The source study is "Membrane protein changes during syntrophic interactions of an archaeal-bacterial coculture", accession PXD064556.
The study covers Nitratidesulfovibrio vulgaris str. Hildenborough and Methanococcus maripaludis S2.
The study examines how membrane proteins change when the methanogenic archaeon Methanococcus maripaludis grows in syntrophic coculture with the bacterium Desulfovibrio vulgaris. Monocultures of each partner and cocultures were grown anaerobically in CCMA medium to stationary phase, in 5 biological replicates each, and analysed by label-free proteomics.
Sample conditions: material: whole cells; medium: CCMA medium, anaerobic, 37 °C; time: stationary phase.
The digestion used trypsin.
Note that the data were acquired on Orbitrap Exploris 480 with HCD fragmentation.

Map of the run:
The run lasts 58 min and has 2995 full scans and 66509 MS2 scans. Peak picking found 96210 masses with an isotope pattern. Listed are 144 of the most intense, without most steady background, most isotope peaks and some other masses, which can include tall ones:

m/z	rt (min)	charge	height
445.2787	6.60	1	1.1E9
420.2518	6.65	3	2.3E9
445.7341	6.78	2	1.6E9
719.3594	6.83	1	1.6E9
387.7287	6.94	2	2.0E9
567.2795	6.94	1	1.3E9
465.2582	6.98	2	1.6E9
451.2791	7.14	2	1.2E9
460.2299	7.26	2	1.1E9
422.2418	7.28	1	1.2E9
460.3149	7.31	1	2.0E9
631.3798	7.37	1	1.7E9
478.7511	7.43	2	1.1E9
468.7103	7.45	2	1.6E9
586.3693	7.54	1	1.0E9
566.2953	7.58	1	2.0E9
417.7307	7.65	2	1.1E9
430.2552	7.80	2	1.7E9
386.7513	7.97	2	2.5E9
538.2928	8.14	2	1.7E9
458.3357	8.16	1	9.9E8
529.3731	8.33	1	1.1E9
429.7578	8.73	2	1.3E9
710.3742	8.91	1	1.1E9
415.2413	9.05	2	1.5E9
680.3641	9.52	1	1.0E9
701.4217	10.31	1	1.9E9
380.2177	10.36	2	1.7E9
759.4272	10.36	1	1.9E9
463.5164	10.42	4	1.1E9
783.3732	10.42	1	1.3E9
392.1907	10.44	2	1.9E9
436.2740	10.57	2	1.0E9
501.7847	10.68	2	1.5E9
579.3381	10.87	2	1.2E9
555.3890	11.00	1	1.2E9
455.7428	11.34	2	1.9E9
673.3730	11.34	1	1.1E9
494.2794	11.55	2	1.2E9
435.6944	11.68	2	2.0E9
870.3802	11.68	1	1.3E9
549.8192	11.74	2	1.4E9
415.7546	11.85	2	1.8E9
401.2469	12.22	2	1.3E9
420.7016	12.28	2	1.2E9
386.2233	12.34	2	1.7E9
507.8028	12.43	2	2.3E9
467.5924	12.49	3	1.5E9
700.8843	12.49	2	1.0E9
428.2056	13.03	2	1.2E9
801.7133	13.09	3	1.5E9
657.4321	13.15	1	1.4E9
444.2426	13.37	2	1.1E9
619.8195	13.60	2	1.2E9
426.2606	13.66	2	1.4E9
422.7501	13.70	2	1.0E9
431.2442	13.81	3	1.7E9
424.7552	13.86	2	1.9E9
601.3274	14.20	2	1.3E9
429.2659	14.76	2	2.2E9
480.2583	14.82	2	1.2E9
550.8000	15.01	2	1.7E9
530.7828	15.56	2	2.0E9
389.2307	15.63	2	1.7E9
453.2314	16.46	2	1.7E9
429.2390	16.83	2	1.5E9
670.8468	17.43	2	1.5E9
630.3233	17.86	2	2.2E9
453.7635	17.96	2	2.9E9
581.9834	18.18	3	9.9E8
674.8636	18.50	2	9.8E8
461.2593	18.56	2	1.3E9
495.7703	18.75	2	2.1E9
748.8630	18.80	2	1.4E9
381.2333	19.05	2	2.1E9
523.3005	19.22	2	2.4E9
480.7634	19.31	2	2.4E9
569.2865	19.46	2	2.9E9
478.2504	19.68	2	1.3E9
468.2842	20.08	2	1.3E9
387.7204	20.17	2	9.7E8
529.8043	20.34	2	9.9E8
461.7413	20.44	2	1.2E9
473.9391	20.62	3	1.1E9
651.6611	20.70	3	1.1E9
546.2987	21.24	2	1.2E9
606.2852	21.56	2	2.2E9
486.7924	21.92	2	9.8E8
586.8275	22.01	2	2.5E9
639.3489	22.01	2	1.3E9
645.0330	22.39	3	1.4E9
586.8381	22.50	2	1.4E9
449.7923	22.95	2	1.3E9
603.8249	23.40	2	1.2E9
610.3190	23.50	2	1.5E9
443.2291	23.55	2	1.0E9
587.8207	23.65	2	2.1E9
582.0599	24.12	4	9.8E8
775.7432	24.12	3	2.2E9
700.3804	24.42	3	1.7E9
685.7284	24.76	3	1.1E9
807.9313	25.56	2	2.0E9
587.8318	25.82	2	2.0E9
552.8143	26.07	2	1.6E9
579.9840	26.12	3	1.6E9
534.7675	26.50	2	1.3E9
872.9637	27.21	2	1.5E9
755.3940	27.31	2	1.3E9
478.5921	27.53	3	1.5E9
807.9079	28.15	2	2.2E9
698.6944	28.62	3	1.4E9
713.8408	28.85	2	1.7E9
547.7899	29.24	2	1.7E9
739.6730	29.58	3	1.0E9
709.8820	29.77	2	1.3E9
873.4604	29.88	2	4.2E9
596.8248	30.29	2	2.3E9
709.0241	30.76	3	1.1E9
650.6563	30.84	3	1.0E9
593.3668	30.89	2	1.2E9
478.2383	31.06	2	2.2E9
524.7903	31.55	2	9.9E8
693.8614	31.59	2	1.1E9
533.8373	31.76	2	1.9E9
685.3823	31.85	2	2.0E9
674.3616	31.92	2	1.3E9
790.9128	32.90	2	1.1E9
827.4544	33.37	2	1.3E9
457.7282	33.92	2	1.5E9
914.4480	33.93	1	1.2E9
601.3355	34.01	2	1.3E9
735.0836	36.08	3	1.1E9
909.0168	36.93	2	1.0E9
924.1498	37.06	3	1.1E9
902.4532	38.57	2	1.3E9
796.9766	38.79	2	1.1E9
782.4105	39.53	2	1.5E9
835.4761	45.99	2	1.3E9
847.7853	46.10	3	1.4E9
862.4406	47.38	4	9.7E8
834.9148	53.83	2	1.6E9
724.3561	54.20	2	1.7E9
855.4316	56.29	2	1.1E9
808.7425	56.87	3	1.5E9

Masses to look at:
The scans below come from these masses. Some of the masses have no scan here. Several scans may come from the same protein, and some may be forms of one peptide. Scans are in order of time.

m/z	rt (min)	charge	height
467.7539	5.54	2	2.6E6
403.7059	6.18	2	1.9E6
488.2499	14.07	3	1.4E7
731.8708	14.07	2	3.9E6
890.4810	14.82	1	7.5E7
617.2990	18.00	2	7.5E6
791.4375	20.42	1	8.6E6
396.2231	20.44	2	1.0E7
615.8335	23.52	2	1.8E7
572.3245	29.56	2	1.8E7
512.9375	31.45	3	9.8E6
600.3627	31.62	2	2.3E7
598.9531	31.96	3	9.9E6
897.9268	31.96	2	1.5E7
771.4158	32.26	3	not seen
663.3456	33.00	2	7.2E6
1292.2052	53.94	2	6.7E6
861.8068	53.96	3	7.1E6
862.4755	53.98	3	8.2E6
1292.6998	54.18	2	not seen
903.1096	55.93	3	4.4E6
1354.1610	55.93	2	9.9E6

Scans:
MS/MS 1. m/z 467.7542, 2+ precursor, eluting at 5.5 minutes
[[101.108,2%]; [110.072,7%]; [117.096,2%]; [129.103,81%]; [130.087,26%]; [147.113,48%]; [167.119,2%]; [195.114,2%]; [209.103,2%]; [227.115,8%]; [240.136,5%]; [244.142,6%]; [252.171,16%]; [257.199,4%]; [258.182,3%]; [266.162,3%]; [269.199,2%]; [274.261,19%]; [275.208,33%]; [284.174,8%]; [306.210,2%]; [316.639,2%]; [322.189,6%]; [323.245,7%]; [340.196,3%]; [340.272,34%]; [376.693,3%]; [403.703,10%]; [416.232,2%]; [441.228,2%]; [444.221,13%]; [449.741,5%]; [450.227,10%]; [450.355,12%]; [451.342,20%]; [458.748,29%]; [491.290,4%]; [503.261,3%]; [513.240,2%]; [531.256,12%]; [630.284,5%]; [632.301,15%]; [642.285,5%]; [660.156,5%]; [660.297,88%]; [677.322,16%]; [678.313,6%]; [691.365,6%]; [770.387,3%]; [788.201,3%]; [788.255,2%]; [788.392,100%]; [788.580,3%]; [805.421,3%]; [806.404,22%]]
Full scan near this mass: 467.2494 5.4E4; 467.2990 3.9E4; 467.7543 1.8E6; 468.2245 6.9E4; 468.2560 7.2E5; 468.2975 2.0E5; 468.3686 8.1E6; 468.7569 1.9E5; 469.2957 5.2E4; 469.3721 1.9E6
Top hit: SRAESEKK
Estimated confidence: 99%
Identified fragments: b7 (788.39); b6 (660.30); y1-H2O (129.10); y1 (147.11); y2 (275.21); p-H2O 2+ (458.75); y1-NH3 (130.09); a6 (632.30); b4 (444.22); b5 (531.26); b2-NH3 (227.12); b2 (244.14); y6 (691.37); b6-H2O (642.29); y4 (491.29); y2-H2O (257.20); b7-H2O (770.39); a5 (503.26); y2-NH3 (258.18); imm(K) (101.11); b5-H2O (513.24)

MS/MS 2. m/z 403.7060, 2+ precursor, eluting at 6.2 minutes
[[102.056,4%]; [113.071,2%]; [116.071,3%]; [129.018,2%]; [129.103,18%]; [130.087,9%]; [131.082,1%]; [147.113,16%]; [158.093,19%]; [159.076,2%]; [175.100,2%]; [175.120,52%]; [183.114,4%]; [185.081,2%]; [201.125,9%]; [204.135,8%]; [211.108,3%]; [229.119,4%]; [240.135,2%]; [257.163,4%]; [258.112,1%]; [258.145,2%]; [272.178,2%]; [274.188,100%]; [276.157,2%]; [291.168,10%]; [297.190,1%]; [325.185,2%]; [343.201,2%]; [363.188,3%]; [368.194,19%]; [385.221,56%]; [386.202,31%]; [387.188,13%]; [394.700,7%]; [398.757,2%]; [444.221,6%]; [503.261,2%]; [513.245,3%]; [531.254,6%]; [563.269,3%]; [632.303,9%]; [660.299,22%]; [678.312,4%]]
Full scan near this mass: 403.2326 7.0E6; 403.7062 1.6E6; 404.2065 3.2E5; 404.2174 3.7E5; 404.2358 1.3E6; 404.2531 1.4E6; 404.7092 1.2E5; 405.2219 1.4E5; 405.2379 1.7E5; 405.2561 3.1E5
Compared with scan 1, the neutral mass is about 128.10 Da lighter. The peaks in common include scan 1's b4, b5, b6 and y1. Moved by the same mass: that scan's y4 to 363.19 (y3 here), y6 to 563.27 (y5 here).
Top hit: SRAESEK
Estimated confidence: 75%
Lower-ranked matches: something unlisted (25%)
Identified fragments: b6 (660.30); y1-H2O (129.10); y1 (147.11); a6 (632.30); y1-NH3 (130.09); p-H2O 2+ (394.70); b4 (444.22); b5 (531.25); imm(E) (102.06); y3 (363.19); y5 (563.27); b5-H2O (513.25); y2 (276.16); y2-H2O (258.15); a5 (503.26)

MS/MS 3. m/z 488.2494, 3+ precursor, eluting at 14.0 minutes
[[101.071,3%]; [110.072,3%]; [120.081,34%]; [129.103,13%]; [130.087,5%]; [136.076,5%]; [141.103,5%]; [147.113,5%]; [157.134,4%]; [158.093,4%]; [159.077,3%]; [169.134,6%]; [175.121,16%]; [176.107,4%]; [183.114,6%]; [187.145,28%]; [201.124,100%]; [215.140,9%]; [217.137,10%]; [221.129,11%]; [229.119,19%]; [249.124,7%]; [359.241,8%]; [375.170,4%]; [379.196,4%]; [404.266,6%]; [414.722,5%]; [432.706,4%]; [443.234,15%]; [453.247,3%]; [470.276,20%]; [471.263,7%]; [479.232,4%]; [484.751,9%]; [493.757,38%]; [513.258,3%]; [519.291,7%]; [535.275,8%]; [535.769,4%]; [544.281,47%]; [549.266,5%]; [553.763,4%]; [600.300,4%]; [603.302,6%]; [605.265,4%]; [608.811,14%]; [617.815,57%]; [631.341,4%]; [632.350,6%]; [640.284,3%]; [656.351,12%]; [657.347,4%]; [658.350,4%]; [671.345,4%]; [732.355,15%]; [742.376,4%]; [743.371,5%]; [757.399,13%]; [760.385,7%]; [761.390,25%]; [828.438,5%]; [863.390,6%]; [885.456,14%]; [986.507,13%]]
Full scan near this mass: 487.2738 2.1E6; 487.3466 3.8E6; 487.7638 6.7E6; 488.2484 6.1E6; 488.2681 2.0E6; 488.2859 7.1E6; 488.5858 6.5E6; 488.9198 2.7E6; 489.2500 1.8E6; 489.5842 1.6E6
Top hit: DLFTTGATHDRTK
Estimated confidence: 99%
Identified fragments: a2 (201.12); y11 2+ (617.82); y10 2+ (544.28); y9 2+ (493.76); imm(F) (120.08); b2 (229.12); y8 2+ (443.23); y11-H2O 2+ (608.81); y8 (885.46); y1-H2O (129.10); y9 (986.51); y6 (757.40); y5 (656.35); FT-CO internal (221.13); y9-H2O 2+ (484.75); y10-H2O 2+ (535.28); y4 (519.29); FT internal (249.12); y3 (404.27); y7 (828.44); y7 2+ (414.72); y1 (147.11); y1-NH3 (130.09); y10-NH3 2+ (535.77); imm(H) (110.07); TG internal (159.08)

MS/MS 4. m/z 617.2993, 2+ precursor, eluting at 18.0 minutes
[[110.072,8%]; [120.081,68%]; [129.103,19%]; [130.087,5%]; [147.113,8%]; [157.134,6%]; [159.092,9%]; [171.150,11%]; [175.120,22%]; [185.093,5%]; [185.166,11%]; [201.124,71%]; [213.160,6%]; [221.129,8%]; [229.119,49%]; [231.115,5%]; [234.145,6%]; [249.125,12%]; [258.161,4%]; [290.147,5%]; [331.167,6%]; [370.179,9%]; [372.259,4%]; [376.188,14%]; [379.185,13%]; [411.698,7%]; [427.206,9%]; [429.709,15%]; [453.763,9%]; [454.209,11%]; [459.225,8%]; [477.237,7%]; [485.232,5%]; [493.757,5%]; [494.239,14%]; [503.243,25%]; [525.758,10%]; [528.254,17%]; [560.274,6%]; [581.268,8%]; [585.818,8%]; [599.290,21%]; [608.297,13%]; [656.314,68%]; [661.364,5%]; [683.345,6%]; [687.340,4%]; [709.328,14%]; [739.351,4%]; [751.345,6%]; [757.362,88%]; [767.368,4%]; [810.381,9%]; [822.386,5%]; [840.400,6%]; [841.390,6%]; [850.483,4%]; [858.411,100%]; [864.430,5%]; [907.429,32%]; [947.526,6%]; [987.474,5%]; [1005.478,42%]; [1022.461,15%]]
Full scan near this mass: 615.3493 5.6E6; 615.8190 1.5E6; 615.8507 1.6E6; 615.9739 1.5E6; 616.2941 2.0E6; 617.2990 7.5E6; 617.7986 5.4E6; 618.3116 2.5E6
Compared with scan 3, this peptide measures about 229.14 Da lighter. The peaks in common include scan 3's b2. Shifted by that mass: scan 3's y3 to 175.12 (y1 here), y4 to 290.15 (y2 here), y5 to 427.21 (y3 here), y6 to 528.25 (y4 here), y7 to 599.29 (y5 here).
Top hit: DLFTTGATHDR
Estimated confidence: 99%
Identified fragments: y8 (858.41); y7 (757.36); a2 (201.12); imm(F) (120.08); y6 (656.31); b2 (229.12); y9 (1005.48); y9 2+ (503.24); y1 (175.12); y5 (599.29); y4 (528.25); y8 2+ (429.71); y9-H2O 2+ (494.24); b3 (376.19); y7 2+ (379.19); p-H2O 2+ (608.30); FT internal (249.13); y3 (427.21); y7-H2O 2+ (370.18); FT-CO internal (221.13); imm(H) (110.07); b4-H2O (459.23); b4 (477.24); b5-H2O (560.27); y8-H2O (840.40); y8-NH3 (841.39); y2 (290.15); FT-H2O internal (231.12); y9-H2O (987.47); y7-H2O (739.35)
Likely also present: VLDPTGAGDAYR (2+, m/z 617.81): b2 (213.16); y5 (581.27); y7 (709.33); y8 (810.38); y9 (907.43); y10 (1022.46)

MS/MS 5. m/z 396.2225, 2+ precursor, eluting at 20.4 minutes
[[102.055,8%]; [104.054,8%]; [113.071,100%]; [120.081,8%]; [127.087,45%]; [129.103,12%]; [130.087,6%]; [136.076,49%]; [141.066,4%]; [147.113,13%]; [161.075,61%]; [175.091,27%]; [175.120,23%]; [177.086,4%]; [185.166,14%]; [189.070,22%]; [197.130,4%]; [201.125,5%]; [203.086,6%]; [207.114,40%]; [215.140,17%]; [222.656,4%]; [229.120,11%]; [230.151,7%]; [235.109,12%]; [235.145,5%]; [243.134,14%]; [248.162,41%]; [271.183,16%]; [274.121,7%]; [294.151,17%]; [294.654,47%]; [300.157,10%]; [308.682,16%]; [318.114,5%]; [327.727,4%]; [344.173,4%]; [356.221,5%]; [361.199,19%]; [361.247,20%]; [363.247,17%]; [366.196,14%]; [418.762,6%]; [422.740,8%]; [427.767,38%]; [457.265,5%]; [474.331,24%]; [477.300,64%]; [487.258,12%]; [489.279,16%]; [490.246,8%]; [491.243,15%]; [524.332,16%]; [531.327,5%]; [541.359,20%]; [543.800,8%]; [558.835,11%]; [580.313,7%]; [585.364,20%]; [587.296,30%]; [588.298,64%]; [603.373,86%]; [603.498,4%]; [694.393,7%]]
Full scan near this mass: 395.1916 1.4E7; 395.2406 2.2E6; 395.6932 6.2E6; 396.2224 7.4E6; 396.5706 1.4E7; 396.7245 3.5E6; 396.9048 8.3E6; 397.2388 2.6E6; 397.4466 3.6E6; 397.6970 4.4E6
Top hit: GMELLTK
Estimated confidence: 99%
Identified fragments: y5 (603.37); a2 (161.08); y2 (248.16); y4 (474.33); b2 (189.07); y3 (361.25); y5-H2O (585.36); y1 (147.11); MELL internal (487.26); y1-H2O (129.10); imm(E) (102.06); imm(M) (104.05); y2-H2O (230.15); y1-NH3 (130.09); b3 (318.11); ELL internal (356.22); ELLT internal (457.27)

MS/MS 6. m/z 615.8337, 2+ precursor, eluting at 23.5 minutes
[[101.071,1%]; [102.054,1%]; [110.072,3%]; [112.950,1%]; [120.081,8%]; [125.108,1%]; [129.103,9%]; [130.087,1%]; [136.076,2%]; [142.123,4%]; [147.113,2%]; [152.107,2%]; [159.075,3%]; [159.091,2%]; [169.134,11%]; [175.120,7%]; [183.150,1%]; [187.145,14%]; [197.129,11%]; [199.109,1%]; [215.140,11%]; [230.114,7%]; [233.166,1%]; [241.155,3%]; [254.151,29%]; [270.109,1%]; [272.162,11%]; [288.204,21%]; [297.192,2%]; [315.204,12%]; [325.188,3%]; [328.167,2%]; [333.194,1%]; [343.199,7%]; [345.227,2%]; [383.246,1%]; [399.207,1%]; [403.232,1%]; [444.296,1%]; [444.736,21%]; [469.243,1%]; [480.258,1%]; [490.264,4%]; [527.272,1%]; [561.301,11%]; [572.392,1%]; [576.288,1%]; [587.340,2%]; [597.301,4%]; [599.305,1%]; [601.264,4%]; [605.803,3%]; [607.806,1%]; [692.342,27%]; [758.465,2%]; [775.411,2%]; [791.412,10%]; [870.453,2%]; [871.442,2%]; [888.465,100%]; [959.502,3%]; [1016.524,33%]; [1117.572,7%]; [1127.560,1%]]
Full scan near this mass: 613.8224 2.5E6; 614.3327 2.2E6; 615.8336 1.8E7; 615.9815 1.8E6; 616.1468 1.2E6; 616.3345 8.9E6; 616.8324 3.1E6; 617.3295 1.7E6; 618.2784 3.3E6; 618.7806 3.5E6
Top hit: LTGAPVMASDLR
Estimated confidence: 99%
Identified fragments: y8 (888.47); y10 (1016.52); b3-H2O (254.15); y6 (692.34); y2 (288.20); y8 2+ (444.74); a2 (187.15); a4 (315.20); b3 (272.16); y5 (561.30); b2-H2O (197.13); b2 (215.14); y7 (791.41); b4 (343.20); y11 (1117.57); y1 (175.12); TGA internal (230.11); y4 (490.26); PVMASD internal (601.26); y9 (959.50); TG internal (159.08); b4-H2O (325.19); PVM internal (328.17); y8-NH3 (871.44); y8-H2O (870.45); APVM internal (399.21); y9 2+ (480.26); y3 (403.23)

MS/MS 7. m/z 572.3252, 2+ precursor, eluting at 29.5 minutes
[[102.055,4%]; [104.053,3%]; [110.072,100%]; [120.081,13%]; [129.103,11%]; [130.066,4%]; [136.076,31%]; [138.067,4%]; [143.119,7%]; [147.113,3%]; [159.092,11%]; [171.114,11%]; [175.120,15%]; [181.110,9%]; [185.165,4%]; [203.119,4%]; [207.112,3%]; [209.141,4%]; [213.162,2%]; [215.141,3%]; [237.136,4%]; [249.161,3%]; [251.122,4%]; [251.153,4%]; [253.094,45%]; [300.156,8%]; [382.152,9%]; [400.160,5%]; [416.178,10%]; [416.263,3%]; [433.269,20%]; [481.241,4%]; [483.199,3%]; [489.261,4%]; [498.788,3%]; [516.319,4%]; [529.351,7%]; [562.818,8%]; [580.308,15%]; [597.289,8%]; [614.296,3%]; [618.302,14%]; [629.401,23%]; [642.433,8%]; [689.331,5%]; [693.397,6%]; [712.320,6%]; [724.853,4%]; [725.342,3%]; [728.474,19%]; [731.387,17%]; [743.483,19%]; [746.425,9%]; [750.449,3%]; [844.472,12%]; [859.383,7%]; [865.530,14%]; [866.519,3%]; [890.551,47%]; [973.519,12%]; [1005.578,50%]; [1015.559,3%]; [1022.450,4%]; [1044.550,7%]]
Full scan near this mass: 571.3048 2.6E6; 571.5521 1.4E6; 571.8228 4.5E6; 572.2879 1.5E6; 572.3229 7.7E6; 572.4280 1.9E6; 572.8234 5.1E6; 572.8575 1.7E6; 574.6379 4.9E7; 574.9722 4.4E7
Top hit: FMHVLELVR
Estimated confidence: 95%
Identified fragments: imm(H) (110.07); y5 (629.40); y7 2+ (433.27); y6 (728.47); y1 (175.12); y7 (865.53); imm(F) (120.08); b3 (416.18); a2 (251.12); imm(E) (102.06); y4 (516.32); imm(M) (104.05); y8 2+ (498.79)
Likely also present: HLTEVLYFDYGTEK (3+, m/z 572.29): y1 (147.11); b2 (251.15); b4 (481.24); b5 (580.31); y5 (597.29); b6 (693.40); y6 (712.32); y7 (859.38); y8 (1022.45)

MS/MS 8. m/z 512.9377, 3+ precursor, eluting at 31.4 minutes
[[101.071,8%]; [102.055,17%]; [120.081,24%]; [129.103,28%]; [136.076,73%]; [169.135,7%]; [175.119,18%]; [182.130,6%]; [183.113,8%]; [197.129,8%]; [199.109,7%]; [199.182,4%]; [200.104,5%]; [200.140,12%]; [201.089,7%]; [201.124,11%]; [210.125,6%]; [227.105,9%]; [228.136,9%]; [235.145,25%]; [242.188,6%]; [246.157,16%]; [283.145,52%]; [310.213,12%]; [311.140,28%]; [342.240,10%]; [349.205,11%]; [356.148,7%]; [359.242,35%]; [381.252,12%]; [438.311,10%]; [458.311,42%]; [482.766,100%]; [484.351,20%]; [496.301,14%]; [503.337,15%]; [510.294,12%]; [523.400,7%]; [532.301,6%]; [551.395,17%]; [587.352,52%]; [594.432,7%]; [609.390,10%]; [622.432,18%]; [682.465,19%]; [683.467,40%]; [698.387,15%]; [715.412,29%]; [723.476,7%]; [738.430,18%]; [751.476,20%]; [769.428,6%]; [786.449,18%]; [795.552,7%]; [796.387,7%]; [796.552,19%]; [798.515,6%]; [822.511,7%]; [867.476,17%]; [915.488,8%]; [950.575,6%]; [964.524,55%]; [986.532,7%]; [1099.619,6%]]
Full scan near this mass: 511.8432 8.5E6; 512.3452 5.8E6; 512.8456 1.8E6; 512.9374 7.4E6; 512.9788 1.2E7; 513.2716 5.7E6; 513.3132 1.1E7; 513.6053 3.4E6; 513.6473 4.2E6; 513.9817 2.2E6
Top hit: YFYVPEELHALR
Estimated confidence: 99%
Identified fragments: y8 2+ (482.77); imm(Y) (136.08); y8 (964.52); a2 (283.15); y3 (359.24); b2 (311.14); imm(F) (120.08); y1 (175.12); y6 (738.43); imm(E) (102.06); y7 (867.48); y4 (496.30); y5 (609.39); PE internal (227.11); VP internal (197.13); VP-CO internal (169.14); PEE internal (356.15); PE-CO internal (199.11); y9 2+ (532.30)
Likely also present: KIPVLAEAQEVIAR (3+, m/z 512.98): b2 (242.19); y2 (246.16); b4 (438.31); y4 (458.31); b5 (551.40); y5 (587.35); b6 (622.43); y6 (715.41); b7 (751.48); y7 (786.45); b8 (822.51); y8 (915.49); b9 (950.58); y9 (986.53); y10 (1099.62)

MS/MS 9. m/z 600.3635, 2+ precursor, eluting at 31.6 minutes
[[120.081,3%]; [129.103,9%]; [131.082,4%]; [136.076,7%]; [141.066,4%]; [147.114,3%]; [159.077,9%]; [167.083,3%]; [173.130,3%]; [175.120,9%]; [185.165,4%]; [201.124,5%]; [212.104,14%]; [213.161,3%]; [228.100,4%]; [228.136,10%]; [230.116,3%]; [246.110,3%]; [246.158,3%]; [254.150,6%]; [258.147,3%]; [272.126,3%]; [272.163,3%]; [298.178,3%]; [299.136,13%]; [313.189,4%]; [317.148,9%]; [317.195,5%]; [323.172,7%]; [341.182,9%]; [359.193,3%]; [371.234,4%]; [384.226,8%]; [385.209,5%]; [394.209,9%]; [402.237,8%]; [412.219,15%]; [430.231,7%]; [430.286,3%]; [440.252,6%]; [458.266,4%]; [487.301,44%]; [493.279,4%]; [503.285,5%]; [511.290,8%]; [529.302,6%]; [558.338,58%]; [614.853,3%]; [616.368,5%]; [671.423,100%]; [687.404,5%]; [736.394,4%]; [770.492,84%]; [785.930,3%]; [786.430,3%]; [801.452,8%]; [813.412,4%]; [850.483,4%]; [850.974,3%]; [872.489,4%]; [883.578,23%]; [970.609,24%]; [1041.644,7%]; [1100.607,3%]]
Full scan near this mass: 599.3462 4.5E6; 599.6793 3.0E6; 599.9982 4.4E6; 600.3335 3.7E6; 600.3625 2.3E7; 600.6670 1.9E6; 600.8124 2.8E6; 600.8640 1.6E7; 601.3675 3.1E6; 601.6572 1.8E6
Top hit: ASASLVLAGLAAR
Estimated confidence: 99%
Identified fragments: y7 (671.42); y8 (770.49); y6 (558.34); y5 (487.30); y10 (970.61); y9 (883.58); b5-H2O (412.22); b3-H2O (212.10); b4-H2O (299.14); b4 (317.15); b2 (159.08); y1 (175.12); b6-H2O (511.29); a5 (402.24); y11 (1041.64); b5 (430.23); b6 (529.30); ASL-H2O internal (254.15); y3 (317.20); SL internal (201.12); b2-H2O (141.07); LV-CO internal (185.17); a2 (131.08); AGLA internal (313.19); SAS-H2O internal (228.10); ASLV internal (371.23); ASL internal (272.16); SASL internal (359.19); SL-CO internal (173.13); b3 (230.12); SAS internal (246.11); y2 (246.16); LV internal (213.16)

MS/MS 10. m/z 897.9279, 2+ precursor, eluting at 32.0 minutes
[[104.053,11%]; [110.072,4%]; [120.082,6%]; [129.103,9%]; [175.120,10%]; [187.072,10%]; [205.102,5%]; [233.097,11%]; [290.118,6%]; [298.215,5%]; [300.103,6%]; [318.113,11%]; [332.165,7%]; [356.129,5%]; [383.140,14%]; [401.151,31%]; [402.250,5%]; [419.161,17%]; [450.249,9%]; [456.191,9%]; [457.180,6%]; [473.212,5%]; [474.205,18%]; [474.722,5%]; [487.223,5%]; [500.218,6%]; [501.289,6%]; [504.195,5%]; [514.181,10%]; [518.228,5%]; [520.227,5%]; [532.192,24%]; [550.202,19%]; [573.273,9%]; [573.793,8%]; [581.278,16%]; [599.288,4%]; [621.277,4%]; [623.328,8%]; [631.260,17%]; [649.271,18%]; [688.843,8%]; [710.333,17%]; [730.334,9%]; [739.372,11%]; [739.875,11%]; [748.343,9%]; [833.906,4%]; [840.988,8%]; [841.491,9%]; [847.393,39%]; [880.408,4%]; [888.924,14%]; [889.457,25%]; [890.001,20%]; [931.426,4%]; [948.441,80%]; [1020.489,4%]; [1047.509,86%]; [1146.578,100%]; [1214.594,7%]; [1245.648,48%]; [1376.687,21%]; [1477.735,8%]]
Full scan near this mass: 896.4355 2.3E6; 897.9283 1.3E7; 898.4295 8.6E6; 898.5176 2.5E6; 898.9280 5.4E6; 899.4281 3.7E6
Top hit: EGMTMVVVTHEMGFAR
Estimated confidence: 99%
Identified fragments: y10 (1146.58); y9 (1047.51); y11 (1245.65); b4-H2O (401.15); b5-H2O (532.19); y12 (1376.69); b5 (550.20); b6 (649.27); y6 (710.33); b6-H2O (631.26); b4 (419.16); p-H2O 2+ (888.92); imm(M) (104.05); MT internal (233.10); b3 (318.11); y13 2+ 13C (739.88); y13 2+ (739.37); y1 (175.12); b2 (187.07); y4 (450.25); b7-H2O (730.33); b7 (748.34); y10 2+ (573.79); y13 (1477.74); y12 2+ (688.84); y11 2+ (623.33); TMV internal (332.17); b3-H2O (300.10); a3 (290.12); imm(F) (120.08); VVV internal (298.22); MT-CO internal (205.10); y8 2+ (474.72); a6 (621.28); imm(H) (110.07)

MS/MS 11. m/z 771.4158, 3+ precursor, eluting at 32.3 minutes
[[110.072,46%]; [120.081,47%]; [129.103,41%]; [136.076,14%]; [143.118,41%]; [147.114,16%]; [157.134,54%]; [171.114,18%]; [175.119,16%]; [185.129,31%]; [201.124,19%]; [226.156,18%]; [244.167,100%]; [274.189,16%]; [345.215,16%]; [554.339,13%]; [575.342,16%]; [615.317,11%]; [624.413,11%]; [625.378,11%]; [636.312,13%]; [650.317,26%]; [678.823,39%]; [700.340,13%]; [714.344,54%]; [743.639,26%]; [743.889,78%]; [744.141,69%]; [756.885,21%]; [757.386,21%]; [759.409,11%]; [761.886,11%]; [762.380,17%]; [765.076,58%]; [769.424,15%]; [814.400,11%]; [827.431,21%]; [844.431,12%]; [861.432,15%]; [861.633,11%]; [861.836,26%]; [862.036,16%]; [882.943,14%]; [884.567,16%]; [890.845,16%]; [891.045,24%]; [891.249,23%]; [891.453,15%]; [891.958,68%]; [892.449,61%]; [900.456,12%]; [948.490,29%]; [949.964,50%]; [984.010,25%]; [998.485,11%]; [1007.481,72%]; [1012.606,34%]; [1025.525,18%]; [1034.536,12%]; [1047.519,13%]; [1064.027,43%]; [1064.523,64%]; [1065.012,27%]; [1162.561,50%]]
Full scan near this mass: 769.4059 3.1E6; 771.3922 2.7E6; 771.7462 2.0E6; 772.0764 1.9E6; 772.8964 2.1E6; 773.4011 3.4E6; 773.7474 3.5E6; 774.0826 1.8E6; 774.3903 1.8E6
Top hit: EVADRVVFMDHGAILEIATPK selected as M+1
Estimated confidence: 99%
Identified fragments: y2 (244.17); b16 2+ (891.96); p-H2O 3+ (765.08); b13 2+ (714.34); AI-CO internal (157.13); b10 (1162.56); imm(F) (120.08); imm(H) (110.07); y1-H2O (129.10); VA-CO internal (143.12); b12 2+ (678.82); y10 (1012.61); AI internal (185.13); b17 2+ (948.49); b11 2+ (650.32); b18 2+ (984.01); b15 2+ (827.43); a2 (201.12); b19-H2O 2+ (1025.53); VA internal (171.11); y2-H2O (226.16); b14-NH3 2+ (762.38); y1 (147.11); y11 2+ (575.34); y3 (345.22); b7 (769.42); b16-H2O 2+ (882.94); b19 2+ (1034.54); b14-H2O 2+ (761.89)

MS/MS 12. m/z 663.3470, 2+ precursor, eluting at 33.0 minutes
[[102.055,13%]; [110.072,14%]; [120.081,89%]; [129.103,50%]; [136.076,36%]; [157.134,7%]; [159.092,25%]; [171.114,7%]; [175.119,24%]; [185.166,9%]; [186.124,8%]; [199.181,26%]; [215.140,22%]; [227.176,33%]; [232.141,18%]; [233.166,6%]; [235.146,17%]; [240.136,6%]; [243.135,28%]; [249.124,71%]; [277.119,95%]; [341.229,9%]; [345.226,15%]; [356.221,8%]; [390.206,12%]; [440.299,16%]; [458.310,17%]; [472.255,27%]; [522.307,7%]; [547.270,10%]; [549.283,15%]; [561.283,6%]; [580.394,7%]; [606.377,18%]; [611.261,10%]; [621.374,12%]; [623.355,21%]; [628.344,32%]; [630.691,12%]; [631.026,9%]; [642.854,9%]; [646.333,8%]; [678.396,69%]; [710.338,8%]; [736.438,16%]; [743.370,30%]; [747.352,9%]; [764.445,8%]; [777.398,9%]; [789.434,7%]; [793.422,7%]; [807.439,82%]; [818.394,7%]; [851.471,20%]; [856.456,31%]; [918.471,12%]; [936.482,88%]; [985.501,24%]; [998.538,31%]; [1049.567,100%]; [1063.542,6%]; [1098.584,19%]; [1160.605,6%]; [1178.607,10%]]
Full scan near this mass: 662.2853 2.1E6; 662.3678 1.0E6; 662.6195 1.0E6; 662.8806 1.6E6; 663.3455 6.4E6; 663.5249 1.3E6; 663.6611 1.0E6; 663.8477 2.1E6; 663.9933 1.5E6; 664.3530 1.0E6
Top hit: FELEEGYIIGR
Estimated confidence: 99%
Identified fragments: y9 (1049.57); b2 (277.12); imm(F) (120.08); y8 (936.48); y7 (807.44); a2 (249.12); y6 (678.40); imm(Y) (136.08); II internal (227.18); EL internal (243.14); II-CO internal (199.18); y1 (175.12); EL-CO internal (215.14); y2 (232.14); y4 (458.31); y4-H2O (440.30); y3 (345.23); imm(E) (102.06); b3 (390.21); y5 (621.37); y8-H2O (918.47); y10 (1178.61); y7-H2O (789.43); IG internal (171.11); y10-H2O (1160.61)

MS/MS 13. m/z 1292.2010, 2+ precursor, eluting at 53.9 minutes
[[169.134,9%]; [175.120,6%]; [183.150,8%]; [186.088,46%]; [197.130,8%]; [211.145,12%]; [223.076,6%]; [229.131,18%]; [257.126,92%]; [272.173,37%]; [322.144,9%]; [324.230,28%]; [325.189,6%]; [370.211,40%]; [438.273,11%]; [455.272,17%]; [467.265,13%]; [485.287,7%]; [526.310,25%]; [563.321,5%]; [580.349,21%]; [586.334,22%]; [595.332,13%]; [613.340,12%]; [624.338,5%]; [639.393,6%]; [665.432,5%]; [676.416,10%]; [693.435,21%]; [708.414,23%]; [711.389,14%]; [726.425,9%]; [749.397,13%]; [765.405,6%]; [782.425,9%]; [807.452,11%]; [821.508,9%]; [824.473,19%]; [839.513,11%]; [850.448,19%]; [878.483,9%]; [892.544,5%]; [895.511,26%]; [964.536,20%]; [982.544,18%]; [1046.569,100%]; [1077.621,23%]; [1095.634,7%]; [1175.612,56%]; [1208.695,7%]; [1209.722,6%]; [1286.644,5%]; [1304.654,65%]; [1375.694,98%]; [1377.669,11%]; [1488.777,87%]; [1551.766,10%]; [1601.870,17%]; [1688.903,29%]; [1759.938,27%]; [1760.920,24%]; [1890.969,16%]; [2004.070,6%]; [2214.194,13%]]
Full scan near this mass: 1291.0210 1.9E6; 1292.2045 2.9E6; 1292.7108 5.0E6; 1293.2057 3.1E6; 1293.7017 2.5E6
Top hit: NAALPILMASILAEEPVTYTNVPR
Estimated confidence: 99%
Identified fragments: y9 (1046.57); y12 (1375.69); b3 (257.13); y13 (1488.78); y11 (1304.65); y10 (1175.61); b2 (186.09); b4 (370.21); y2 (272.17); y15 (1688.90); LPI internal (324.23); y16 (1759.94); b9 (895.51); PILMA internal (526.31); b11-H2O (1077.62); y5 (586.33); b7 (693.44); b6 (580.35); b10-H2O (964.54); b8 (824.47); y7 (850.45); b10 (982.54); a3 (229.13); PILM internal (455.27); y14 (1601.87); y17 (1890.97); y6 (749.40); y20 (2214.19); b5 (467.27); PILMAS internal (613.34); LP internal (211.15); b8-NH3 (807.45); PV-CO internal (169.13); b9-NH3 (878.48); LP-CO internal (183.15); PV internal (197.13); b11 (1095.63); y4 (485.29); y18 (2004.07); y1 (175.12); y11-H2O (1286.64); b6-NH3 (563.32)

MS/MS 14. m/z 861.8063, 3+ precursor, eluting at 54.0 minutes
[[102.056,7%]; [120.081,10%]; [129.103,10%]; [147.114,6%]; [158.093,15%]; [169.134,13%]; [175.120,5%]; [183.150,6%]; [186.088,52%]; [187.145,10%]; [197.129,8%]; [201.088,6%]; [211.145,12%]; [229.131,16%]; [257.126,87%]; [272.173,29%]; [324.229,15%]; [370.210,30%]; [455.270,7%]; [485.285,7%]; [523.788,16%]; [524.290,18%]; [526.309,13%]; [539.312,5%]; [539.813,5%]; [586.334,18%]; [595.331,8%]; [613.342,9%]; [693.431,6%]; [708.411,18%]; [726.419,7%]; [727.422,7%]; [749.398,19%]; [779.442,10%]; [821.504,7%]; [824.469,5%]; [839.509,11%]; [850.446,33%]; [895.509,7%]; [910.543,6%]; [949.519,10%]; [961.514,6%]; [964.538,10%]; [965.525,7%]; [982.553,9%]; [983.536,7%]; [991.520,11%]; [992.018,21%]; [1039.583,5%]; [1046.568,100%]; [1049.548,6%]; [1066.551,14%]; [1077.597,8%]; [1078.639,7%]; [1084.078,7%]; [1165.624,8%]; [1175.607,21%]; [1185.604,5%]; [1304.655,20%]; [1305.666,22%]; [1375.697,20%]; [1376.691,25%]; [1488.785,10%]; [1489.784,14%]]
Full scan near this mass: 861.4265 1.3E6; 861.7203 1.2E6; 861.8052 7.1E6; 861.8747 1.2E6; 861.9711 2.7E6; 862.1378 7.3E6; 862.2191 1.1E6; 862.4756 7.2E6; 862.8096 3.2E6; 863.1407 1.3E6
The same neutral mass as scan 13, in a different charge state and at about the same time. Recurring here: that scan's y5, y6, y7, y9, y10, y11, y12 and y13.
Top hit: NAALPILMASILAEEPVTYTNVPR
Estimated confidence: 99%
Identified fragments: y9 (1046.57); b3 (257.13); b2 (186.09); y7 (850.45); b4 (370.21); y2 (272.17); y12 13C (1376.69); y11 13C (1305.67); y10 (1175.61); y11 (1304.66); y12 (1375.70); y6 (749.40); y5 (586.33); y9 2+ 13C (524.29); y9 2+ (523.79); a3 (229.13); LPI internal (324.23); a2 (158.09); y13 13C (1489.78); PILMA internal (526.31); PV-CO internal (169.13); LP internal (211.15); y13 (1488.79); y8 (949.52); b10-H2O (964.54); b10 (982.55); PILMAS internal (613.34); PV internal (197.13); b10-NH3 (965.53); PILM internal (455.27); imm(E) (102.06); b9 (895.51); y4 (485.29); b7 (693.43); LP-CO internal (183.15); AE internal (201.09); b8 (824.47); y1 (175.12)

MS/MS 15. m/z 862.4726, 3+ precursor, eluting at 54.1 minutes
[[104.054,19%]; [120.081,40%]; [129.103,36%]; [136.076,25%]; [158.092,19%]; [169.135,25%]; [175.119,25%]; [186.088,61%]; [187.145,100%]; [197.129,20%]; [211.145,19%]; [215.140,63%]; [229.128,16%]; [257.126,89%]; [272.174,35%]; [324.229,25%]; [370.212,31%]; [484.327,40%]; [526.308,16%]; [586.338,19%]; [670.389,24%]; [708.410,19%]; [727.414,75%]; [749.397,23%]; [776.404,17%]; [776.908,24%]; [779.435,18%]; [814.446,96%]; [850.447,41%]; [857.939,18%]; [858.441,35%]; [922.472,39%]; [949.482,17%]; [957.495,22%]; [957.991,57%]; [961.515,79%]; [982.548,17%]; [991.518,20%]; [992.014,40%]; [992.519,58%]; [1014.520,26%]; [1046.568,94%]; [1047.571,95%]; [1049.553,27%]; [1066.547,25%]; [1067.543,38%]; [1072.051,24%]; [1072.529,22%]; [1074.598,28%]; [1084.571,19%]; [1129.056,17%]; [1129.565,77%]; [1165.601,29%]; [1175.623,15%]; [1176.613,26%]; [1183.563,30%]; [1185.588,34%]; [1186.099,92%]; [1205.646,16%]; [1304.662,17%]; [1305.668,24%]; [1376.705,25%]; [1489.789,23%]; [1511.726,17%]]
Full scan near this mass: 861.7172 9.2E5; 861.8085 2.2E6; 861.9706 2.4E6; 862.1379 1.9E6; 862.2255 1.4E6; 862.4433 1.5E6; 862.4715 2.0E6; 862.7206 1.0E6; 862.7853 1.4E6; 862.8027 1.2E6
Top hit: NAALPILMASILAEEPVTYTNVPR selected as M+2
Estimated confidence: 99%
Identified fragments: y9 13C (1047.57); y9 (1046.57); b3 (257.13); b2 (186.09); y7 (850.45); y2 (272.17); b4 (370.21); y1 (175.12); LPI internal (324.23); imm(Y) (136.08); y11 13C (1305.67); y6 (749.40); a2 (158.09); y5 (586.34); imm(M) (104.05); y11 (1304.66); b10 (982.55); a3 (229.13); PILMA internal (526.31); y10 (1175.62)

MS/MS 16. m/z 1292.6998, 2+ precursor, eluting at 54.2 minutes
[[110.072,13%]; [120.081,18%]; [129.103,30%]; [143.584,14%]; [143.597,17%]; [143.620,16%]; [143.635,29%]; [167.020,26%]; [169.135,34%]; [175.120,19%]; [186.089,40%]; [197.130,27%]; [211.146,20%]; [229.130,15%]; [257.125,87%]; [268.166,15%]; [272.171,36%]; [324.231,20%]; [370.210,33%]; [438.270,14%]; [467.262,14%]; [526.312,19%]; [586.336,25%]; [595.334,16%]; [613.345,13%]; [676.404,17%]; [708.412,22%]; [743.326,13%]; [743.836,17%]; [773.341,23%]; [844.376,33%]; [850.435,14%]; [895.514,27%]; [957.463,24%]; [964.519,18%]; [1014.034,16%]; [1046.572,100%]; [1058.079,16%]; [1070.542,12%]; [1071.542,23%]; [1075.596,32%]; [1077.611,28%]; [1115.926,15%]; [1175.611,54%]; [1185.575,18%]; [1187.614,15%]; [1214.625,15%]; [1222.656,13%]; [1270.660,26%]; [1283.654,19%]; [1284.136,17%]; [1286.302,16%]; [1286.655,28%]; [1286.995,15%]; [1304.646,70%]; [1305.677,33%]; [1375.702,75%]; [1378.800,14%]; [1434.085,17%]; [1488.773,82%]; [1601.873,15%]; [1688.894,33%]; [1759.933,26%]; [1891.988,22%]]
Top hit: NAALPILMASILAEEPVTYTNVPR selected as M+1
Estimated confidence: 99%
Identified fragments: y9 (1046.57); b3 (257.13); y13 (1488.77); y12 (1375.70); y11 (1304.65); y10 (1175.61); b2 (186.09); y2 (272.17); PV-CO internal (169.14); y15 (1688.89); b4 (370.21); y11-H2O (1286.66); b11-H2O (1077.61); PV internal (197.13); b9 (895.51); y16 (1759.93); y5 (586.34); LPI internal (324.23); LP internal (211.15); PILMA internal (526.31); y1 (175.12); b10-H2O (964.52); b7-NH3 (676.40); a3 (229.13); y14 (1601.87); y7 (850.44); b5 (467.26); PILMAS internal (613.35)

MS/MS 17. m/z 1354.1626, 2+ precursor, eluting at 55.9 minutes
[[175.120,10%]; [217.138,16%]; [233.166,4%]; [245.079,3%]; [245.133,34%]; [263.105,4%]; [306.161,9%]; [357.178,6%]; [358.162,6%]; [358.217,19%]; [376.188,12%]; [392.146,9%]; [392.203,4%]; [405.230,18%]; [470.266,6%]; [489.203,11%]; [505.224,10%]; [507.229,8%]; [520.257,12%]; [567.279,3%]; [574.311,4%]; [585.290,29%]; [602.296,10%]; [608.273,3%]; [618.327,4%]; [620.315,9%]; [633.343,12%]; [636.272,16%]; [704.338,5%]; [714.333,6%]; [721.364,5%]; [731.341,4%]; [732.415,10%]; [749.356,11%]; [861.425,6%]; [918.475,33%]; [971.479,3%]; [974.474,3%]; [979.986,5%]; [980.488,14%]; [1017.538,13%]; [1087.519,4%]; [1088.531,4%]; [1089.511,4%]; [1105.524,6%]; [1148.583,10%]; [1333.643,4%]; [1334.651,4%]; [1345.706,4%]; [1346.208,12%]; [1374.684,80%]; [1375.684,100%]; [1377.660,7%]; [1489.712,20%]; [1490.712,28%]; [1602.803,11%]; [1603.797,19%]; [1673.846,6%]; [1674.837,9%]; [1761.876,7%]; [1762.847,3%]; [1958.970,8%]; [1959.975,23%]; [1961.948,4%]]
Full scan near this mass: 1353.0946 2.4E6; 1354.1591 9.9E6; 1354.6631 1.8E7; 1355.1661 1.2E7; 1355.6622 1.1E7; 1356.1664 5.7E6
Top hit: IMLFDEPTSALDPEMVGEVLDVMR
Estimated confidence: 99%
Identified fragments: y12 13C (1375.68); y12 (1374.68); b2 (245.13); y8 (918.48); PTSALD internal (585.29); y13 13C (1490.71); y13 (1489.71); b3 (358.22); y14 13C (1603.80); y3 (405.23); a2 (217.14); y9 (1017.54); y5 (633.34); LFD internal (376.19); y4 (520.26); b6 (749.36); y14 (1602.80); FDEP internal (489.20); y6 (732.42); y10 (1148.58); y1 (175.12); FDE internal (392.15); y2 (306.16); b5 (620.32); y18 (1958.97); MLFD internal (507.23); b10 (1105.52); PTSA internal (357.18); PTSAL internal (470.27); a6 (721.36); y18 2+ (979.99); b10-H2O 13C (1088.53); b12 13C (1334.65); b10-H2O (1087.52); b6-H2O (731.34); MLF internal (392.20); b12 (1333.64); FD internal (263.11); y18-NH3 2+ (971.48); DE internal (245.08)

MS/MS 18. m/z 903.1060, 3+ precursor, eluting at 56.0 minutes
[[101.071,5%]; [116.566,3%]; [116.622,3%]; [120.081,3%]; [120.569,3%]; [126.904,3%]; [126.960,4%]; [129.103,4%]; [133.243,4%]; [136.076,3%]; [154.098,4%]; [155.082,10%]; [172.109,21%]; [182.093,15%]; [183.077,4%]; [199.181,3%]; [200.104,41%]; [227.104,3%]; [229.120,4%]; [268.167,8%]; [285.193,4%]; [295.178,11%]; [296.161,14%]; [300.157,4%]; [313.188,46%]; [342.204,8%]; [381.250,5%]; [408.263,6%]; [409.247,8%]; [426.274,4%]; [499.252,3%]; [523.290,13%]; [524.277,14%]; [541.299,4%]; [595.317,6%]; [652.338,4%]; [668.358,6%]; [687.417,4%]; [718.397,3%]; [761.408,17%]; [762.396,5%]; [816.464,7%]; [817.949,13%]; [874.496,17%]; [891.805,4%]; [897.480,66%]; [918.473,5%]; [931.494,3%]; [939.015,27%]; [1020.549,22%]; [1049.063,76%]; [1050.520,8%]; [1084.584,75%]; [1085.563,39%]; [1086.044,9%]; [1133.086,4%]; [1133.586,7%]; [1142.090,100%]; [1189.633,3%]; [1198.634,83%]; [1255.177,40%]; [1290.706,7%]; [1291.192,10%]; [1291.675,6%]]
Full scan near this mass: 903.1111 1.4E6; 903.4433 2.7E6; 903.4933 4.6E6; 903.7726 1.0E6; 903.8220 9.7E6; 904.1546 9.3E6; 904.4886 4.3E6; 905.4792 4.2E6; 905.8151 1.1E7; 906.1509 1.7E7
Top hit: IMLFDEPTSALDPEMVGEVLDVMR
Estimated confidence: 60%
Lower-ranked matches: something unlisted (40%)
Identified fragments: y8 (918.47); imm(F) (120.08)
Likely also present: QAILDAGYELISVFTRDELVAAARS (3+, m/z 903.49): b2 (200.10); b3 (313.19); b4 (426.27); b5 (541.30); y7 (687.42)

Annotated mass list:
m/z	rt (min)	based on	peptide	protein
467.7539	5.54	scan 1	SRAESEKK	Amino acid ABC transporter, ATP-binding protein (Q72DG1)
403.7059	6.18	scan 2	SRAESEK (uncertain)	Amino acid ABC transporter, ATP-binding protein (Q72DG1), if the peptide is right
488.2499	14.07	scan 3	DLFTTGATHDRTK	Amino acid ABC transporter, ATP-binding protein (Q72DG1)
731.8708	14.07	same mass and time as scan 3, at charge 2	DLFTTGATHDRTK	Amino acid ABC transporter, ATP-binding protein (Q72DG1)
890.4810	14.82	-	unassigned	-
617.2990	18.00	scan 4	DLFTTGATHDR	Amino acid ABC transporter, ATP-binding protein (Q72DG1)
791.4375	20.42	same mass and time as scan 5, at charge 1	GMELLTK	Amino acid ABC transporter, ATP-binding protein (Q72DG1)
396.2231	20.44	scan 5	GMELLTK	Amino acid ABC transporter, ATP-binding protein (Q72DG1)
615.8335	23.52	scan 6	LTGAPVMASDLR	murA
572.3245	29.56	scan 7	FMHVLELVR	murA
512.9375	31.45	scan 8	YFYVPEELHALR	Amino acid ABC transporter, ATP-binding protein (Q72DG1)
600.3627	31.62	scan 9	ASASLVLAGLAAR	murA
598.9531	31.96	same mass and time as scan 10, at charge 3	EGMTMVVVTHEMGFAR	Amino acid ABC transporter, ATP-binding protein (Q72DG1)
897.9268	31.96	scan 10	EGMTMVVVTHEMGFAR	Amino acid ABC transporter, ATP-binding protein (Q72DG1)
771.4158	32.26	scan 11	EVADRVVFMDHGAILEIATPK selected as M+1	Amino acid ABC transporter, ATP-binding protein (Q72DG1)
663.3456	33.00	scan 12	FELEEGYIIGR	murA
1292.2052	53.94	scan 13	NAALPILMASILAEEPVTYTNVPR	murA
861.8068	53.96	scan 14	NAALPILMASILAEEPVTYTNVPR	murA
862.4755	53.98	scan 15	NAALPILMASILAEEPVTYTNVPR selected as M+2	murA
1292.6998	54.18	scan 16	NAALPILMASILAEEPVTYTNVPR selected as M+1	murA
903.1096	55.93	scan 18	IMLFDEPTSALDPEMVGEVLDVMR (uncertain)	Amino acid ABC transporter, ATP-binding protein (Q72DG1), if the peptide is right
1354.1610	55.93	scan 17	IMLFDEPTSALDPEMVGEVLDVMR	Amino acid ABC transporter, ATP-binding protein (Q72DG1)

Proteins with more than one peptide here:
- Scans 1, 3, 4, 5, 8, 10, 11 and 17: 8 peptides of Amino acid ABC transporter, ATP-binding protein (DVU_0968, Q72DG1, Nitratidesulfovibrio vulgaris). These scans cover residues 12-23, 114-128, 162-185 and 190-239 of its 246 residues. Scans 2 and 18 may belong here too.
- Scans 6, 7, 9, 12, 13, 14, 15 and 16: 5 peptides of UDP-N-acetylglucosamine 1-carboxyvinyltransferase (murA, Q726D3, Nitratidesulfovibrio vulgaris). These scans cover residues 23-46, 136-146, 331-339 and 359-383 of its 417 residues.